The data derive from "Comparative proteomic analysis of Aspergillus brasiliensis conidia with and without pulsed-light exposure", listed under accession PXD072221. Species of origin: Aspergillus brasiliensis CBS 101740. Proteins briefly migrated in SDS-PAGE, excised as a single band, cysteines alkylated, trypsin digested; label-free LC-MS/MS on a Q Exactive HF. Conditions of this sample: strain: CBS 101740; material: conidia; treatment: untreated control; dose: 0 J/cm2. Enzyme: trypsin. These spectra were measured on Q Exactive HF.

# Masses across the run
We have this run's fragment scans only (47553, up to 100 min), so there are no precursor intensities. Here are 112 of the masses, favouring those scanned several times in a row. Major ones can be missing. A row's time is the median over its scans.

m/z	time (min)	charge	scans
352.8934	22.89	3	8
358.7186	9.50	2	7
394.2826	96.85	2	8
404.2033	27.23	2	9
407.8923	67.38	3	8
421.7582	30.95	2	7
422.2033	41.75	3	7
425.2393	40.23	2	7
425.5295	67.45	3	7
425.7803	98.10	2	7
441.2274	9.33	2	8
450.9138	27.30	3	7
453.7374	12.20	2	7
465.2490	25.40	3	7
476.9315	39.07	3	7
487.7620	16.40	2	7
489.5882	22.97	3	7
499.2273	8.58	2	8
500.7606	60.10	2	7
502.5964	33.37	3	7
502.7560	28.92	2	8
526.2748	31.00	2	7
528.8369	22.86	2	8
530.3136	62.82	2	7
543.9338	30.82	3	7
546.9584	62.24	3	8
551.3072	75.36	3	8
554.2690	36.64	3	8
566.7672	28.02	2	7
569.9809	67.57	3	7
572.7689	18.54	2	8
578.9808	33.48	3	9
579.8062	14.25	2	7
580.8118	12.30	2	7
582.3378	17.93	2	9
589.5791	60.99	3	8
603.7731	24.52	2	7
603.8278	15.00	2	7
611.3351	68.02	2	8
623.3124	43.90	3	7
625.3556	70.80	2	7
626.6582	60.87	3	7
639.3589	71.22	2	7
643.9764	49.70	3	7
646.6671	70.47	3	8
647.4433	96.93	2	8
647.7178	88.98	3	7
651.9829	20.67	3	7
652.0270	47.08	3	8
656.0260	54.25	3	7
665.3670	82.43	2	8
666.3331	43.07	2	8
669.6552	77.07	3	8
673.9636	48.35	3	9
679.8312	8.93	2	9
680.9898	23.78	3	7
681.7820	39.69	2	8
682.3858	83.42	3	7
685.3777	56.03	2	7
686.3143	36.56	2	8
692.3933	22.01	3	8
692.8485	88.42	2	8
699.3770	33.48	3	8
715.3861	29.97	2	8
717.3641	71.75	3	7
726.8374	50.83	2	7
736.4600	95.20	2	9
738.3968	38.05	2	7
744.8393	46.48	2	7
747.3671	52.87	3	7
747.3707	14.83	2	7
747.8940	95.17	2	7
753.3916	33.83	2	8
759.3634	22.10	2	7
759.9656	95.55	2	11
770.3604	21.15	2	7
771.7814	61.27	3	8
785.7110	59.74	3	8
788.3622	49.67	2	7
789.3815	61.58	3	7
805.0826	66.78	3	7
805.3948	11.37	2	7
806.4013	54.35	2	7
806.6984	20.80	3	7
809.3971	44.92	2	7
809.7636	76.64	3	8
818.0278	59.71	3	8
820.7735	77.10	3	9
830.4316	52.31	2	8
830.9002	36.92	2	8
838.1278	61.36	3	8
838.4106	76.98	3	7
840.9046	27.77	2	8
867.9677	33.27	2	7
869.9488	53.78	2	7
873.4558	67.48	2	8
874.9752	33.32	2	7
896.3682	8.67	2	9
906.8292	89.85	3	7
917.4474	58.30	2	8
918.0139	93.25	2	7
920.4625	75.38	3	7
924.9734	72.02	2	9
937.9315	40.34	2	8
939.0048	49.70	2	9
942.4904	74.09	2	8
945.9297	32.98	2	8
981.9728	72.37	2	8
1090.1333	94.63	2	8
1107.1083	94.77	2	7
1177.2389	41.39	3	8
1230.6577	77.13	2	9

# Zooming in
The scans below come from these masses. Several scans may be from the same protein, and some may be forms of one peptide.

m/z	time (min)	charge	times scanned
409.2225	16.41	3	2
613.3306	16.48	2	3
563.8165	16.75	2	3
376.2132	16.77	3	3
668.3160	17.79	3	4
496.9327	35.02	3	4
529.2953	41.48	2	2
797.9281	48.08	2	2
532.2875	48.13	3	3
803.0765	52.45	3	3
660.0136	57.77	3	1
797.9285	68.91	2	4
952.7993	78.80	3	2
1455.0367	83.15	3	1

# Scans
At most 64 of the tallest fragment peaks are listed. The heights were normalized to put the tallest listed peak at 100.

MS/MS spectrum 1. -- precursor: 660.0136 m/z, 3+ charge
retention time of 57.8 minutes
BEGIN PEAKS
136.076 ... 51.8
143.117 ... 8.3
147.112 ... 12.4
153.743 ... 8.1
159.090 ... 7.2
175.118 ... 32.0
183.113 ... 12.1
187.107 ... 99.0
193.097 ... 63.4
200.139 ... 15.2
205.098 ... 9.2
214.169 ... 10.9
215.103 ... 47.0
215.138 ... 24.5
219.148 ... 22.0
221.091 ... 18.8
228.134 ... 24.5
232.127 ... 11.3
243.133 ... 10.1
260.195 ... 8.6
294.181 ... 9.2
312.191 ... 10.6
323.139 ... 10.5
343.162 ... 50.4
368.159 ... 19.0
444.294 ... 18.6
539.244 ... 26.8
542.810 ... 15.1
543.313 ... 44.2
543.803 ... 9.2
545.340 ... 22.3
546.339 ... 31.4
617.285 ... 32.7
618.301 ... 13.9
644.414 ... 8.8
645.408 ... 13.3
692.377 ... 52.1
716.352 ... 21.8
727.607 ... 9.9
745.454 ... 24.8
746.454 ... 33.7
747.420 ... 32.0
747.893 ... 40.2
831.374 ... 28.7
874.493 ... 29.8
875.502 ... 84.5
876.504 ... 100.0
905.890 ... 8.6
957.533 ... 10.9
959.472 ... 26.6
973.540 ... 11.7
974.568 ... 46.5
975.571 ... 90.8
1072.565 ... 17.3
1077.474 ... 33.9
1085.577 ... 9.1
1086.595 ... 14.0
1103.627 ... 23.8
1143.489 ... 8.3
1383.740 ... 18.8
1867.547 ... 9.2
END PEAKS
What each peak is:
175.118: y1
617.285: y5
716.352: y6
831.374: y7
959.472: y8
1072.565: y9
1383.740: y12
692.377: y12 2+
221.091: b2
368.159: b3
747.893: y13-NH3 2+
193.097: a2
294.181: internal PTI-H2O
312.191: internal PTI
136.076: imm Y
Ranked matches:
1) GYFVQPTILKDVPEESR, 0.99
From: aldehyde dehydrogenase (NAD(+)) (ASPBRDRAFT_33923, A0A1L9U790)

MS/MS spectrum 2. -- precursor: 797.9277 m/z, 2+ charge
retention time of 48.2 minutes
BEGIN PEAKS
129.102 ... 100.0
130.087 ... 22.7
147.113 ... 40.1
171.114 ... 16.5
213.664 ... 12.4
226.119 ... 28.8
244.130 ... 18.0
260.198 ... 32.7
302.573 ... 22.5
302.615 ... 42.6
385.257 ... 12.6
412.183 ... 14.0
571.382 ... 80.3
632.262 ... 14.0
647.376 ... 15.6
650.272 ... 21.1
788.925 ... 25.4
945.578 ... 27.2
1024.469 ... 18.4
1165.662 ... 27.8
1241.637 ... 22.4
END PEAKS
What each peak is:
147.113: y1
260.198: y2
571.382: y5
945.578: y8
1165.662: y10
647.376: y11 2+
650.272: b6
1024.469: b9
129.102: y1-H2O
130.087: y1-NH3
412.183: b4-H2O
632.262: b6-H2O
788.925: p-H2O 2+
226.119: internal QP
244.130: internal DK
Ranked matches:
1) EGDKGYFVQPTILK, 0.90
From: aldehyde dehydrogenase (NAD(+)) (ASPBRDRAFT_33923, A0A1L9U790)

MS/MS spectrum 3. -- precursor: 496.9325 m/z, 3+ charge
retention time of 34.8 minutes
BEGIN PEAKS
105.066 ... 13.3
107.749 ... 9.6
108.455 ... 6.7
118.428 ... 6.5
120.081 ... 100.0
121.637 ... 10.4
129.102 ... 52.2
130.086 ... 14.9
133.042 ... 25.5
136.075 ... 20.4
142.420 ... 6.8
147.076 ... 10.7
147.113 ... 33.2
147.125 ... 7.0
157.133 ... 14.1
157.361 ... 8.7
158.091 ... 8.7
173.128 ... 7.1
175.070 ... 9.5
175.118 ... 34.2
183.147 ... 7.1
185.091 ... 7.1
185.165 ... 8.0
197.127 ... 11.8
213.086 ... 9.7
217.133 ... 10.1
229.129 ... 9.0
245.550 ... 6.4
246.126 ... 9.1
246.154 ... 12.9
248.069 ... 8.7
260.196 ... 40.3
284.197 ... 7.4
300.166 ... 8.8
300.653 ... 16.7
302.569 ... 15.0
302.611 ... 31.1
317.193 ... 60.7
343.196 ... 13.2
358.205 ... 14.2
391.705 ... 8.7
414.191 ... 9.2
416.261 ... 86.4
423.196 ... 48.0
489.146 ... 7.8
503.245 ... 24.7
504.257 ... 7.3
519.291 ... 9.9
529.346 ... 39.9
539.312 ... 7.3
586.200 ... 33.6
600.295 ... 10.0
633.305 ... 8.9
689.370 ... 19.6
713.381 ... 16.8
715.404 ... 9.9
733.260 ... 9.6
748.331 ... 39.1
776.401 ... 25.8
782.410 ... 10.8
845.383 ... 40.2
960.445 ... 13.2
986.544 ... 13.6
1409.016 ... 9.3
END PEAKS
What each peak is:
175.118: y1
246.154: y2
317.193: y3
416.261: y4
529.346: y5
689.370: y6
776.401: y7
986.544: y9
175.070: b2
503.245: b5
600.295: b6
300.653: b6 2+
713.381: b7
960.445: b9
158.091: y1-NH3
229.129: y2-NH3
300.166: y3-NH3
414.191: b4-H2O
782.410: b8-H2O
391.705: b8-H2O 2+
147.076: a2
284.197: internal LVA
133.042: imm C(cam)
Ranked matches:
1) SSEKAPLSC[Carbamidomethyl]LVAAR, 0.99
From: aldehyde dehydrogenase (NAD(+)) (ASPBRDRAFT_33923, A0A1L9U790)

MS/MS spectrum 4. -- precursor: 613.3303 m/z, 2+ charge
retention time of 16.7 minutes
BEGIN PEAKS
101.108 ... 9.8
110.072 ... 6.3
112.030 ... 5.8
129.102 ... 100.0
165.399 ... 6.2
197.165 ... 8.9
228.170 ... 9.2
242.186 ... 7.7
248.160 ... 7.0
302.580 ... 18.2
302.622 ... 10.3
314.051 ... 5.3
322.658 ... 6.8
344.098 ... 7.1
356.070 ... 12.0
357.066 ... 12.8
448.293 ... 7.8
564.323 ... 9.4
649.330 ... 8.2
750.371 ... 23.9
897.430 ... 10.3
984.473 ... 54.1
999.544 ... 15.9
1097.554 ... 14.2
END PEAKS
What each peak is:
649.330: y7
750.371: y8
897.430: y9
984.473: y10
1097.554: y11
242.186: b2
101.108: a1
Ranked matches:
1) KISFTGSTATGR, 0.85
2) KLSFTGSTATGR, 0.05
From: aldehyde dehydrogenase (NAD(+)) (ASPBRDRAFT_33923, A0A1L9U790)

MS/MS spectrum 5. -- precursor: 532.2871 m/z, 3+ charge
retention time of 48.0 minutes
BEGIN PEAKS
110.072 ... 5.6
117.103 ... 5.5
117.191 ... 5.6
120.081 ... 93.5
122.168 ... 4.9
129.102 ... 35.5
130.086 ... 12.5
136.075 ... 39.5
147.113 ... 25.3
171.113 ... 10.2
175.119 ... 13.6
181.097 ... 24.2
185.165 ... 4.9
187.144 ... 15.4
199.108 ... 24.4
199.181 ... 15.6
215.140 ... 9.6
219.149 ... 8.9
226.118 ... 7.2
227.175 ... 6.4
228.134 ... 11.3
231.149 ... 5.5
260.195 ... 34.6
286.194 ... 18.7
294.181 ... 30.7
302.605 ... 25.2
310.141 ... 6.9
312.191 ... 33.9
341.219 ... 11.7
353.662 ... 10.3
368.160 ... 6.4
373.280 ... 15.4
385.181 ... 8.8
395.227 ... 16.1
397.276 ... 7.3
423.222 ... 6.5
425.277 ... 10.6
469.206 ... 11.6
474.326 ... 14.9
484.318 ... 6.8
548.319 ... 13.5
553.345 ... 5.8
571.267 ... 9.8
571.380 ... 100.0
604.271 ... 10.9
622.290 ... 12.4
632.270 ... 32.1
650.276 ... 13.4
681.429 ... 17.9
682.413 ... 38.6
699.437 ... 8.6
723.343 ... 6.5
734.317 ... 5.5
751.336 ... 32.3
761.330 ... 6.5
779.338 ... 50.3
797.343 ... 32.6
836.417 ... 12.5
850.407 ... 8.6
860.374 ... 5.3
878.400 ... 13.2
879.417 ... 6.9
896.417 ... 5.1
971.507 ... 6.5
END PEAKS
The same neutral mass as scan 2, in a different charge state and at about the same time. Recurring here: that scan's b6, y1, y2 and y5.
What each peak is:
147.113: y1
260.195: y2
373.280: y3
187.144: y3 2+
474.326: y4
571.380: y5
286.194: y5 2+
699.437: y6
650.276: b6
797.343: b7
896.417: b8
129.102: y1-H2O
130.086: y1-NH3
681.429: y6-H2O
682.413: y6-NH3
341.219: y6-H2O 2+
469.206: b5-H2O
632.270: b6-H2O
779.338: b7-H2O
878.400: b8-H2O
171.113: internal PT-CO
181.097: internal PT-H2O
199.108: internal PT
199.181: internal IL-CO
215.140: internal TI
226.118: internal QP
227.175: internal IL
228.134: internal VQ
294.181: internal PTI-H2O
312.191: internal PTI
368.160: internal GYF
425.277: internal PTIL
120.081: imm F
136.075: imm Y
Ranked matches:
1) EGDKGYFVQPTILK, 0.99
From: aldehyde dehydrogenase (NAD(+)) (ASPBRDRAFT_33923, A0A1L9U790)

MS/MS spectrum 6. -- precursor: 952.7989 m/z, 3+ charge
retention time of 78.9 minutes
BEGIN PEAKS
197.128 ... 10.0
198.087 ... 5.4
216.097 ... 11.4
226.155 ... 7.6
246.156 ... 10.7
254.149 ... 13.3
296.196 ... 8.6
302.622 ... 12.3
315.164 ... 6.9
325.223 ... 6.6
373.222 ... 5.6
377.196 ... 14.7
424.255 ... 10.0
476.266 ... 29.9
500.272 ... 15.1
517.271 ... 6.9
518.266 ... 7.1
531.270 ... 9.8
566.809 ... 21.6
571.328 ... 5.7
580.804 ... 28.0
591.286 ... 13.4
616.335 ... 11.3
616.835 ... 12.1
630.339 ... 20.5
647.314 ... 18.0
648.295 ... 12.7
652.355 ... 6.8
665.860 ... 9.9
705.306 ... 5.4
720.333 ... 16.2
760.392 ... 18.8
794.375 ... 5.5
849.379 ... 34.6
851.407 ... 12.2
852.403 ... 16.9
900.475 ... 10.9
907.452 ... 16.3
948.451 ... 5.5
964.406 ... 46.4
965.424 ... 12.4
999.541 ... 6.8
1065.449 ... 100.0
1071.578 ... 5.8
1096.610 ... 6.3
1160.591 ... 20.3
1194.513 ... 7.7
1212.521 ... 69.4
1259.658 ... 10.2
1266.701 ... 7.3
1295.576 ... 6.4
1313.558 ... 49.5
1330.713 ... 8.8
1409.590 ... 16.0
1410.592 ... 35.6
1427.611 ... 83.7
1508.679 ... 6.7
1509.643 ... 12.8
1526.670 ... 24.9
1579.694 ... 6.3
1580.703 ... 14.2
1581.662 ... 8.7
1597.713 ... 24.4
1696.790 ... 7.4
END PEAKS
What each peak is:
246.156: y2
377.196: y3
476.266: y4
591.286: y5
720.333: y6
849.379: y7
964.406: y8
1065.449: y9
1212.521: y10
1313.558: y11
1427.611: y12
1526.670: y13
1597.713: y14
1696.790: y15
518.266: b4
647.314: b5
760.392: b6
907.452: b7
531.270: b9 2+
1160.591: b10
580.804: b10 2+
1259.658: b11
630.339: b11 2+
1330.713: b12
665.860: b12 2+
1194.513: y10-H2O
1295.576: y11-H2O
648.295: y11-H2O 2+
1409.590: y12-H2O
1410.592: y12-NH3
705.306: y12-H2O 2+
1508.679: y13-H2O
1509.643: y13-NH3
1579.694: y14-H2O
1580.703: y14-NH3
197.128: b2-CH4SO
325.223: b3-CH4SO
1096.610: b10-CH4SO
1266.701: b12-CH4SO
198.087: internal NT-H2O
216.097: internal NT
254.149: internal GPV
296.196: internal PVV
315.164: internal VNT
500.272: internal KEEI
Ranked matches:
1) LM[Oxidation]KEEIFGPVVAVNTFTDEEDVMAR, 0.99
From: aldehyde dehydrogenase (NAD(+)) (ASPBRDRAFT_33923, A0A1L9U790)

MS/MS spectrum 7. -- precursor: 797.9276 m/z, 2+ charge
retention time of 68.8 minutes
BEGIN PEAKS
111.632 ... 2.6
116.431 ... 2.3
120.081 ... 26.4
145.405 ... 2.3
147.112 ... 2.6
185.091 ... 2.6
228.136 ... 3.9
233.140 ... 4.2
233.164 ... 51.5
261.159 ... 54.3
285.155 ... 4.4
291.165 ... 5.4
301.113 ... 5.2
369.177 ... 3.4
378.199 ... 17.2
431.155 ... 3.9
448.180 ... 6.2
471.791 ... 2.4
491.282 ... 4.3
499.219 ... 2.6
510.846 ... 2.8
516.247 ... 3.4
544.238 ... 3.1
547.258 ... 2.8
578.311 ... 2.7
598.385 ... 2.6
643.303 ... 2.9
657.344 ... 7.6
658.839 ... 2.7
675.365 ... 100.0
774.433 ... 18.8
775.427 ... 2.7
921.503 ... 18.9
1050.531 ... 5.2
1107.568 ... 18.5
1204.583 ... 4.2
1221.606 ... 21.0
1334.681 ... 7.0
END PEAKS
What each peak is:
147.112: y1
291.165: y3
378.199: y4
491.282: y5
578.311: y6
675.365: y7
774.433: y8
921.503: y9
1107.568: y11
1221.606: y12
1334.681: y13
261.159: b2
1204.583: y12-NH3
658.839: y13-H2O 2+
233.164: a2
185.091: internal PS
228.136: internal IN
285.155: internal ING
301.113: internal NGE
448.180: internal NGEF
120.081: imm F
Ranked matches:
1) LFINGEFVPSISGSK, 0.99
From: aldehyde dehydrogenase (NAD(+)) (ASPBRDRAFT_33923, A0A1L9U790)

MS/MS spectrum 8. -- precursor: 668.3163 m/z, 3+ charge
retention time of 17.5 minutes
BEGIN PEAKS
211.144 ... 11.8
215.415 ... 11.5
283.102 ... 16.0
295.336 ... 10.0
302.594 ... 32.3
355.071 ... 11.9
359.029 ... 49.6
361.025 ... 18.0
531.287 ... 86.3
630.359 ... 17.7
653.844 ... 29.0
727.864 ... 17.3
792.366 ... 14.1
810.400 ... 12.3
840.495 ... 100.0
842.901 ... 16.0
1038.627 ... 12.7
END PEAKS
What each peak is:
531.287: y5
630.359: y6
840.495: y8
653.844: y13 2+
211.144: internal PL
Ranked matches:
1) STM[Oxidation]TEMGQSGHPLVPGTTR, 0.30
2) STMTEM[Oxidation]GQSGHPLVPGTTR, 0.30
3) something unlisted, 0.40
From: aldehyde dehydrogenase (NAD(+)) (ASPBRDRAFT_33923, A0A1L9U790), if the peptide is right

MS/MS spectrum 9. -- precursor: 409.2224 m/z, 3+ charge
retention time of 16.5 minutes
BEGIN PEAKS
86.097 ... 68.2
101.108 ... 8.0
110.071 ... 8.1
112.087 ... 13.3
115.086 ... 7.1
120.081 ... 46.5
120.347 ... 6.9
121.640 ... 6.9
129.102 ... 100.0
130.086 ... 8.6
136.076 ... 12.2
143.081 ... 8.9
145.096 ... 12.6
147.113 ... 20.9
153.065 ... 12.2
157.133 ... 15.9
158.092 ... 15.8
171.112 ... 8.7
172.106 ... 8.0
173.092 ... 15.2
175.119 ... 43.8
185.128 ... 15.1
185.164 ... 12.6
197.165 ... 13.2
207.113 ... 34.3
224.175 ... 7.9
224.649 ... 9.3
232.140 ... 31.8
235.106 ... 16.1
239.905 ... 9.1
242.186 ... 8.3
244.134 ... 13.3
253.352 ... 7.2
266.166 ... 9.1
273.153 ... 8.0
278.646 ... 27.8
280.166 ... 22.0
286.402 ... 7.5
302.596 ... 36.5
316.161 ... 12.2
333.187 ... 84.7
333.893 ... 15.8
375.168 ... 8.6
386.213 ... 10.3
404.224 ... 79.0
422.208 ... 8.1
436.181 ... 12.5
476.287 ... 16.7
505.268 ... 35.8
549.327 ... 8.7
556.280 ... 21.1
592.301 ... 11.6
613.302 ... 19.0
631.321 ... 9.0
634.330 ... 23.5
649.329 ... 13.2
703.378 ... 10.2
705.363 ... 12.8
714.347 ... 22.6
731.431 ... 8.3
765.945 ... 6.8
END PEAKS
What each peak is:
175.119: y1
232.140: y2
333.187: y3
404.224: y4
505.268: y5
592.301: y6
649.329: y7
242.186: b2
476.287: b4
158.092: y1-NH3
316.161: y3-NH3
386.213: y4-H2O
244.134: y5-H2O 2+
224.175: b2-H2O
280.166: b5-H2O 2+
703.378: b7-H2O
101.108: a1
145.096: internal TA-CO
173.092: internal TA
207.113: internal SF-CO
235.106: internal SF
86.097: imm L/I
112.087: imm R-NH3
120.081: imm F
Ranked matches:
1) KISFTGSTATGR, 0.90
2) KLSFTGSTATGR, 0.05
From: aldehyde dehydrogenase (NAD(+)) (ASPBRDRAFT_33923, A0A1L9U790)

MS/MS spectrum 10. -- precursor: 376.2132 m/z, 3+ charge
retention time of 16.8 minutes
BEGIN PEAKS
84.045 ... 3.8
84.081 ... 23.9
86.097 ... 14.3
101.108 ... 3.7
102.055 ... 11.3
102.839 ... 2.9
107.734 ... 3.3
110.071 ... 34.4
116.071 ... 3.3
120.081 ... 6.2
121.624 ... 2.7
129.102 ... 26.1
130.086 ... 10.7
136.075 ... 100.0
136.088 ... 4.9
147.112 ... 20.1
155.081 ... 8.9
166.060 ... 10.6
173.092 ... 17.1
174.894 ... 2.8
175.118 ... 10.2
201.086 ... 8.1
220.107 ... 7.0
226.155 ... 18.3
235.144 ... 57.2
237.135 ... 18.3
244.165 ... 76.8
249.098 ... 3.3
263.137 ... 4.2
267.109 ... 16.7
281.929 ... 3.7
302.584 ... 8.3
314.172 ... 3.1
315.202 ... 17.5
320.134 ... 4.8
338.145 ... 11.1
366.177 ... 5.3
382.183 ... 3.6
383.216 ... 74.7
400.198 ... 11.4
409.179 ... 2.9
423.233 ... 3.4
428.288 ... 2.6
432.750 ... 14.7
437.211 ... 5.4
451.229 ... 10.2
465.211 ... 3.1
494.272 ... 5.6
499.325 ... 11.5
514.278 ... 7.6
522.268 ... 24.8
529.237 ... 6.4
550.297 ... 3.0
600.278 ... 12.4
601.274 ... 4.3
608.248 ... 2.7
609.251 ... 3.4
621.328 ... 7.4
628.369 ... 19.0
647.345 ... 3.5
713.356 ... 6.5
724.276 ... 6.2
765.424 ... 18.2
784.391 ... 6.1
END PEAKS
What each peak is:
147.112: y1
244.165: y2
315.202: y3
428.288: y4
499.325: y5
628.369: y6
765.424: y7
383.216: y7 2+
432.750: y8 2+
514.278: y9 2+
263.137: b2
129.102: y1-H2O
130.086: y1-NH3
226.155: y2-H2O
235.144: a2
173.092: internal EA-CO
201.086: internal EA
237.135: internal VH
249.098: internal HE-H2O
267.109: internal HE
314.172: internal EAI
320.134: internal HEA-H2O
338.145: internal HEA
366.177: internal VHE
400.198: internal YVH
437.211: internal VHEA
451.229: internal HEAI
529.237: internal YVHE
84.045: imm E-H2O
84.081: imm K-NH3
86.097: imm L/I
101.108: imm K
102.055: imm E
110.071: imm H
136.075: imm Y
Ranked matches:
1) VYVHEAIAPK, 0.99
From: aldehyde dehydrogenase (NAD(+)) (ASPBRDRAFT_33923, A0A1L9U790)

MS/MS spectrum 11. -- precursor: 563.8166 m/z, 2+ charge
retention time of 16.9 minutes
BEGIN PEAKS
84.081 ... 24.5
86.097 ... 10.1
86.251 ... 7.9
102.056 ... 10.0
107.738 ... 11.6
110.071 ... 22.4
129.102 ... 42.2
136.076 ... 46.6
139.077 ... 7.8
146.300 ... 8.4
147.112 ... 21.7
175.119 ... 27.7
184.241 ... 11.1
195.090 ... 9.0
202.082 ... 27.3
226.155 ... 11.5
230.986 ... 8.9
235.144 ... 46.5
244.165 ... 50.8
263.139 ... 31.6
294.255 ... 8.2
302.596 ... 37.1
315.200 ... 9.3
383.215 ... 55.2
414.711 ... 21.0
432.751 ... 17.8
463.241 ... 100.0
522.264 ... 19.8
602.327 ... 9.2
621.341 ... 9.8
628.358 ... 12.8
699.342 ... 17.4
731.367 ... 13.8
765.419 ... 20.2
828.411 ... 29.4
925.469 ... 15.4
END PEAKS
The same neutral mass as scan 10, at another charge and at about the same time. The peaks in common include scan 10's b2, y1, y2, y3, y6, y7, y7 2+ and y8 2+.
What each peak is:
147.112: y1
244.165: y2
315.200: y3
628.358: y6
765.419: y7
383.215: y7 2+
432.751: y8 2+
263.139: b2
699.342: b6
129.102: y1-H2O
226.155: y2-H2O
235.144: a2
84.081: imm K-NH3
86.097: imm L/I
102.056: imm E
110.071: imm H
136.076: imm Y
Ranked matches:
1) VYVHEAIAPK, 0.99
From: aldehyde dehydrogenase (NAD(+)) (ASPBRDRAFT_33923, A0A1L9U790)

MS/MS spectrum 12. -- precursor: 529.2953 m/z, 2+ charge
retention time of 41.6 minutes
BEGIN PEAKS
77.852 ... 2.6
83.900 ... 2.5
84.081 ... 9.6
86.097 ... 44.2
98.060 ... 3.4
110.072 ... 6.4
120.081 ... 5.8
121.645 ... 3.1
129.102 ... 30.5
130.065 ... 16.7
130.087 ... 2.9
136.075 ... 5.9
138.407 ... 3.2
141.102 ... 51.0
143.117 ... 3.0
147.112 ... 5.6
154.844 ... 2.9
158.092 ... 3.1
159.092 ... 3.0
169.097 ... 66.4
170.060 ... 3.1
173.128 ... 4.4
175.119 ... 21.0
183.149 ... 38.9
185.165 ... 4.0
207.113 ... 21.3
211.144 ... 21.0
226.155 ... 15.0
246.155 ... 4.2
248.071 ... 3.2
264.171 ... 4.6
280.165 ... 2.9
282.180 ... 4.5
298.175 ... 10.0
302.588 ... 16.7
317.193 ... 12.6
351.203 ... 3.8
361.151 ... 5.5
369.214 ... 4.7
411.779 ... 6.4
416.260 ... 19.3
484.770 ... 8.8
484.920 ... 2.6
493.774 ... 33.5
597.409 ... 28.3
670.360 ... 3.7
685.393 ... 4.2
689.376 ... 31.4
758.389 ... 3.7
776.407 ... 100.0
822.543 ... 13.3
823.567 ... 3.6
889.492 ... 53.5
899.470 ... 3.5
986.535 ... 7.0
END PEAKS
Against scan 3, this peptide measures about 431.20 Da lighter. Recurring here: scan 3's y1, y2, y3, y4, y6, y7 and y9. Shifted by that mass: that scan's b6 to 169.097 (b2 here), b7 to 282.180 (b3 here).
What each peak is:
175.119: y1
246.155: y2
317.193: y3
416.260: y4
689.376: y6
776.407: y7
889.492: y8
986.535: y9
493.774: y9 2+
169.097: b2
282.180: b3
369.214: b4
158.092: y1-NH3
758.389: y7-H2O
484.770: y9-H2O 2+
264.171: b3-H2O
351.203: b4-H2O
141.102: a2
183.149: internal PL-CO
211.144: internal PL
248.071: internal SC[Carbamidomethyl]
280.165: internal PLS-H2O
298.175: internal PLS
361.151: internal LSC[Carbamidomethyl]
670.360: internal PLSC[Carbamidomethyl]LV
86.097: imm L/I
Ranked matches:
1) APLSC[Carbamidomethyl]LVAAR, 0.99
From: aldehyde dehydrogenase (NAD(+)) (ASPBRDRAFT_33923, A0A1L9U790)

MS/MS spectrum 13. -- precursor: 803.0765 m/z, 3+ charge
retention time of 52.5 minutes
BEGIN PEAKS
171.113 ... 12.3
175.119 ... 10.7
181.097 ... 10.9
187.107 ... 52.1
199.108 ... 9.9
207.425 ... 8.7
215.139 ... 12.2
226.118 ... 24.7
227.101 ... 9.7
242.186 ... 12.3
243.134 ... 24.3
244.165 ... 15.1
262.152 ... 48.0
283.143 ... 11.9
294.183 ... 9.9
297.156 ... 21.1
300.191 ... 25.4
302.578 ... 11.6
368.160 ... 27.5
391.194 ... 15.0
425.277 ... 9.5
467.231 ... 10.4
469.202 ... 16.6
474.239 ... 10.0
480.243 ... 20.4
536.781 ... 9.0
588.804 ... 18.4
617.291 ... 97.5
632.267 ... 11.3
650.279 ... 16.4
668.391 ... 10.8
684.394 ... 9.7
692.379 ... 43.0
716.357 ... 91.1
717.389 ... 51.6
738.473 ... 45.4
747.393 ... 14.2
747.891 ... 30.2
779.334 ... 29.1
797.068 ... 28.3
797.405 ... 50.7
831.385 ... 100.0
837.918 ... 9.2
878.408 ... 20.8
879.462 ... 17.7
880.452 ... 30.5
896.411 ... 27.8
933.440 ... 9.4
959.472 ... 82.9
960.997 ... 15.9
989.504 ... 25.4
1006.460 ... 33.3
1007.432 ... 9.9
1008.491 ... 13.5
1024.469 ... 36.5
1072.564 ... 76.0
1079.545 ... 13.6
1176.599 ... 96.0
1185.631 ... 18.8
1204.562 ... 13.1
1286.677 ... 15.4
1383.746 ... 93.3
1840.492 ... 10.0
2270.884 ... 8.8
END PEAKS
Relative to scan 1, this peptide measures about 429.19 Da heavier. Shared peaks include scan 1's y1, y5, y6, y7, y8, y9, y12 and y12 2+. Shifted by that mass: that scan's b2 to 650.279 (b6 here).
What each peak is:
175.119: y1
262.152: y2
391.194: y3
617.291: y5
716.357: y6
831.385: y7
959.472: y8
480.243: y8 2+
1072.564: y9
536.781: y9 2+
1185.631: y10
1286.677: y11
1383.746: y12
692.379: y12 2+
879.462: y15 2+
960.997: y16 2+
989.504: y17 2+
650.279: b6
896.411: b8
1024.469: b9
747.393: y13-H2O 2+
747.891: y13-NH3 2+
469.202: b5-H2O
632.267: b6-H2O
779.334: b7-H2O
878.408: b8-H2O
1006.460: b9-H2O
1007.432: b9-NH3
1204.562: b11-H2O
837.918: b15-NH3 2+
797.068: p-H2O 3+
797.405: p-NH3 3+
171.113: internal PT-CO
181.097: internal PT-H2O
199.108: internal PT
215.139: internal TI
226.118: internal QP
227.101: internal PE
242.186: internal LK
368.160: internal GYF
425.277: internal PTIL
467.231: internal GYFV
Ranked matches:
1) EGDKGYFVQPTILKDVPEESR, 0.99
From: aldehyde dehydrogenase (NAD(+)) (ASPBRDRAFT_33923, A0A1L9U790)
Likely co-fragmented peptide: SVLEPAQYPQTFPK/2 at m/z 802.92, with b2 187.107, y2 244.165, b3 300.191, y6 717.389, y7 880.452, y9 1079.545, y10 1176.599

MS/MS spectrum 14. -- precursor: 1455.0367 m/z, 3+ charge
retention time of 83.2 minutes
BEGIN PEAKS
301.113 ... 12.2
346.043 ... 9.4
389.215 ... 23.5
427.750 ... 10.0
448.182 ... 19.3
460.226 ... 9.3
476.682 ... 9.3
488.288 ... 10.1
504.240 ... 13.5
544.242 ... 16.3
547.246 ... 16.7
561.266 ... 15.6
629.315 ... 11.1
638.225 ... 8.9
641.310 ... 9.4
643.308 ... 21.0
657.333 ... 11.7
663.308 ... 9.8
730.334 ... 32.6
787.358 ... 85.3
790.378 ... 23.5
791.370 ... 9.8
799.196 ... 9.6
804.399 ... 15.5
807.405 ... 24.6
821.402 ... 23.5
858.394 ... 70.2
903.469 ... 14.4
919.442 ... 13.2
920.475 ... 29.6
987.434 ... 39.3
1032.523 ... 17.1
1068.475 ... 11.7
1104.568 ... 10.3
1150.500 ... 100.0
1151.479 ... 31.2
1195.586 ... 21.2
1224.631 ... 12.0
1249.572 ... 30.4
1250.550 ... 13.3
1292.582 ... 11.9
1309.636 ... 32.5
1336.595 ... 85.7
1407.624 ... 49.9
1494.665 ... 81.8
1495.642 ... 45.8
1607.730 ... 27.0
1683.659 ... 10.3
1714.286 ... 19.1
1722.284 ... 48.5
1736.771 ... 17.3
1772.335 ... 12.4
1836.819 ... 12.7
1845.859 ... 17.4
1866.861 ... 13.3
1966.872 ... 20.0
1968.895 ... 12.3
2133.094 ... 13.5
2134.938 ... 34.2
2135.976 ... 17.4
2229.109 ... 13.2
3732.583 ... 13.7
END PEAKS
What each peak is:
389.215: y3
504.240: y4
730.334: y6
787.358: y7
858.394: y8
987.434: y9
1150.500: y10
1249.572: y11
1336.595: y12
1407.624: y13
1494.665: y14
1607.730: y15
1736.771: y16
1966.872: y18
2134.938: y20
1722.284: y32 2+
488.288: b4
920.475: b8
1104.568: b10
2229.109: b20
657.333: b6-NH3
804.399: b7-NH3
903.469: b8-NH3
301.113: internal NGE
448.182: internal NGEF
641.310: internal PATEEL
Ranked matches:
1) LFINGEFVPSISGSKFDLYNPATEELSASVYEAGPEDVDR, 0.90
From: aldehyde dehydrogenase (NAD(+)) (ASPBRDRAFT_33923, A0A1L9U790)

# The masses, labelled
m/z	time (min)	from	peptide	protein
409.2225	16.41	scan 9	KISFTGSTATGR	aldehyde dehydrogenase (NAD(+)) (A0A1L9U790)
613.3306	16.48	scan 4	KISFTGSTATGR	aldehyde dehydrogenase (NAD(+)) (A0A1L9U790)
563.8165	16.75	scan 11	VYVHEAIAPK	aldehyde dehydrogenase (NAD(+)) (A0A1L9U790)
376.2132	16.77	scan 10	VYVHEAIAPK	aldehyde dehydrogenase (NAD(+)) (A0A1L9U790)
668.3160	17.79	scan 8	STM[Oxidation]TEMGQSGHPLVPGTTR (only a guess)	aldehyde dehydrogenase (NAD(+)) (A0A1L9U790), if the peptide is right
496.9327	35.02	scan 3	SSEKAPLSC[Carbamidomethyl]LVAAR	aldehyde dehydrogenase (NAD(+)) (A0A1L9U790)
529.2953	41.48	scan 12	APLSC[Carbamidomethyl]LVAAR	aldehyde dehydrogenase (NAD(+)) (A0A1L9U790)
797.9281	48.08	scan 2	EGDKGYFVQPTILK	aldehyde dehydrogenase (NAD(+)) (A0A1L9U790)
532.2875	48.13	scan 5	EGDKGYFVQPTILK	aldehyde dehydrogenase (NAD(+)) (A0A1L9U790)
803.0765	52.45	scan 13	EGDKGYFVQPTILKDVPEESR	aldehyde dehydrogenase (NAD(+)) (A0A1L9U790)
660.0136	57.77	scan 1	GYFVQPTILKDVPEESR	aldehyde dehydrogenase (NAD(+)) (A0A1L9U790)
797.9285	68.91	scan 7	LFINGEFVPSISGSK	aldehyde dehydrogenase (NAD(+)) (A0A1L9U790)
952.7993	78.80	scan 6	LM[Oxidation]KEEIFGPVVAVNTFTDEEDVMAR	aldehyde dehydrogenase (NAD(+)) (A0A1L9U790)
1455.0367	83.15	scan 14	LFINGEFVPSISGSKFDLYNPATEELSASVYEAGPEDVDR	aldehyde dehydrogenase (NAD(+)) (A0A1L9U790)

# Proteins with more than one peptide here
- Scans 1, 2, 3, 4, 5, 6, 7, 9, 10, 11, 12, 13 and 14: 10 peptides of aldehyde dehydrogenase (NAD(+)) (ASPBRDRAFT_33923, A0A1L9U790). These scans cover residues 19-58, 185-198, 232-243, 300-309 and 367-412 of its 489 residues. Scan 8 may belong here too.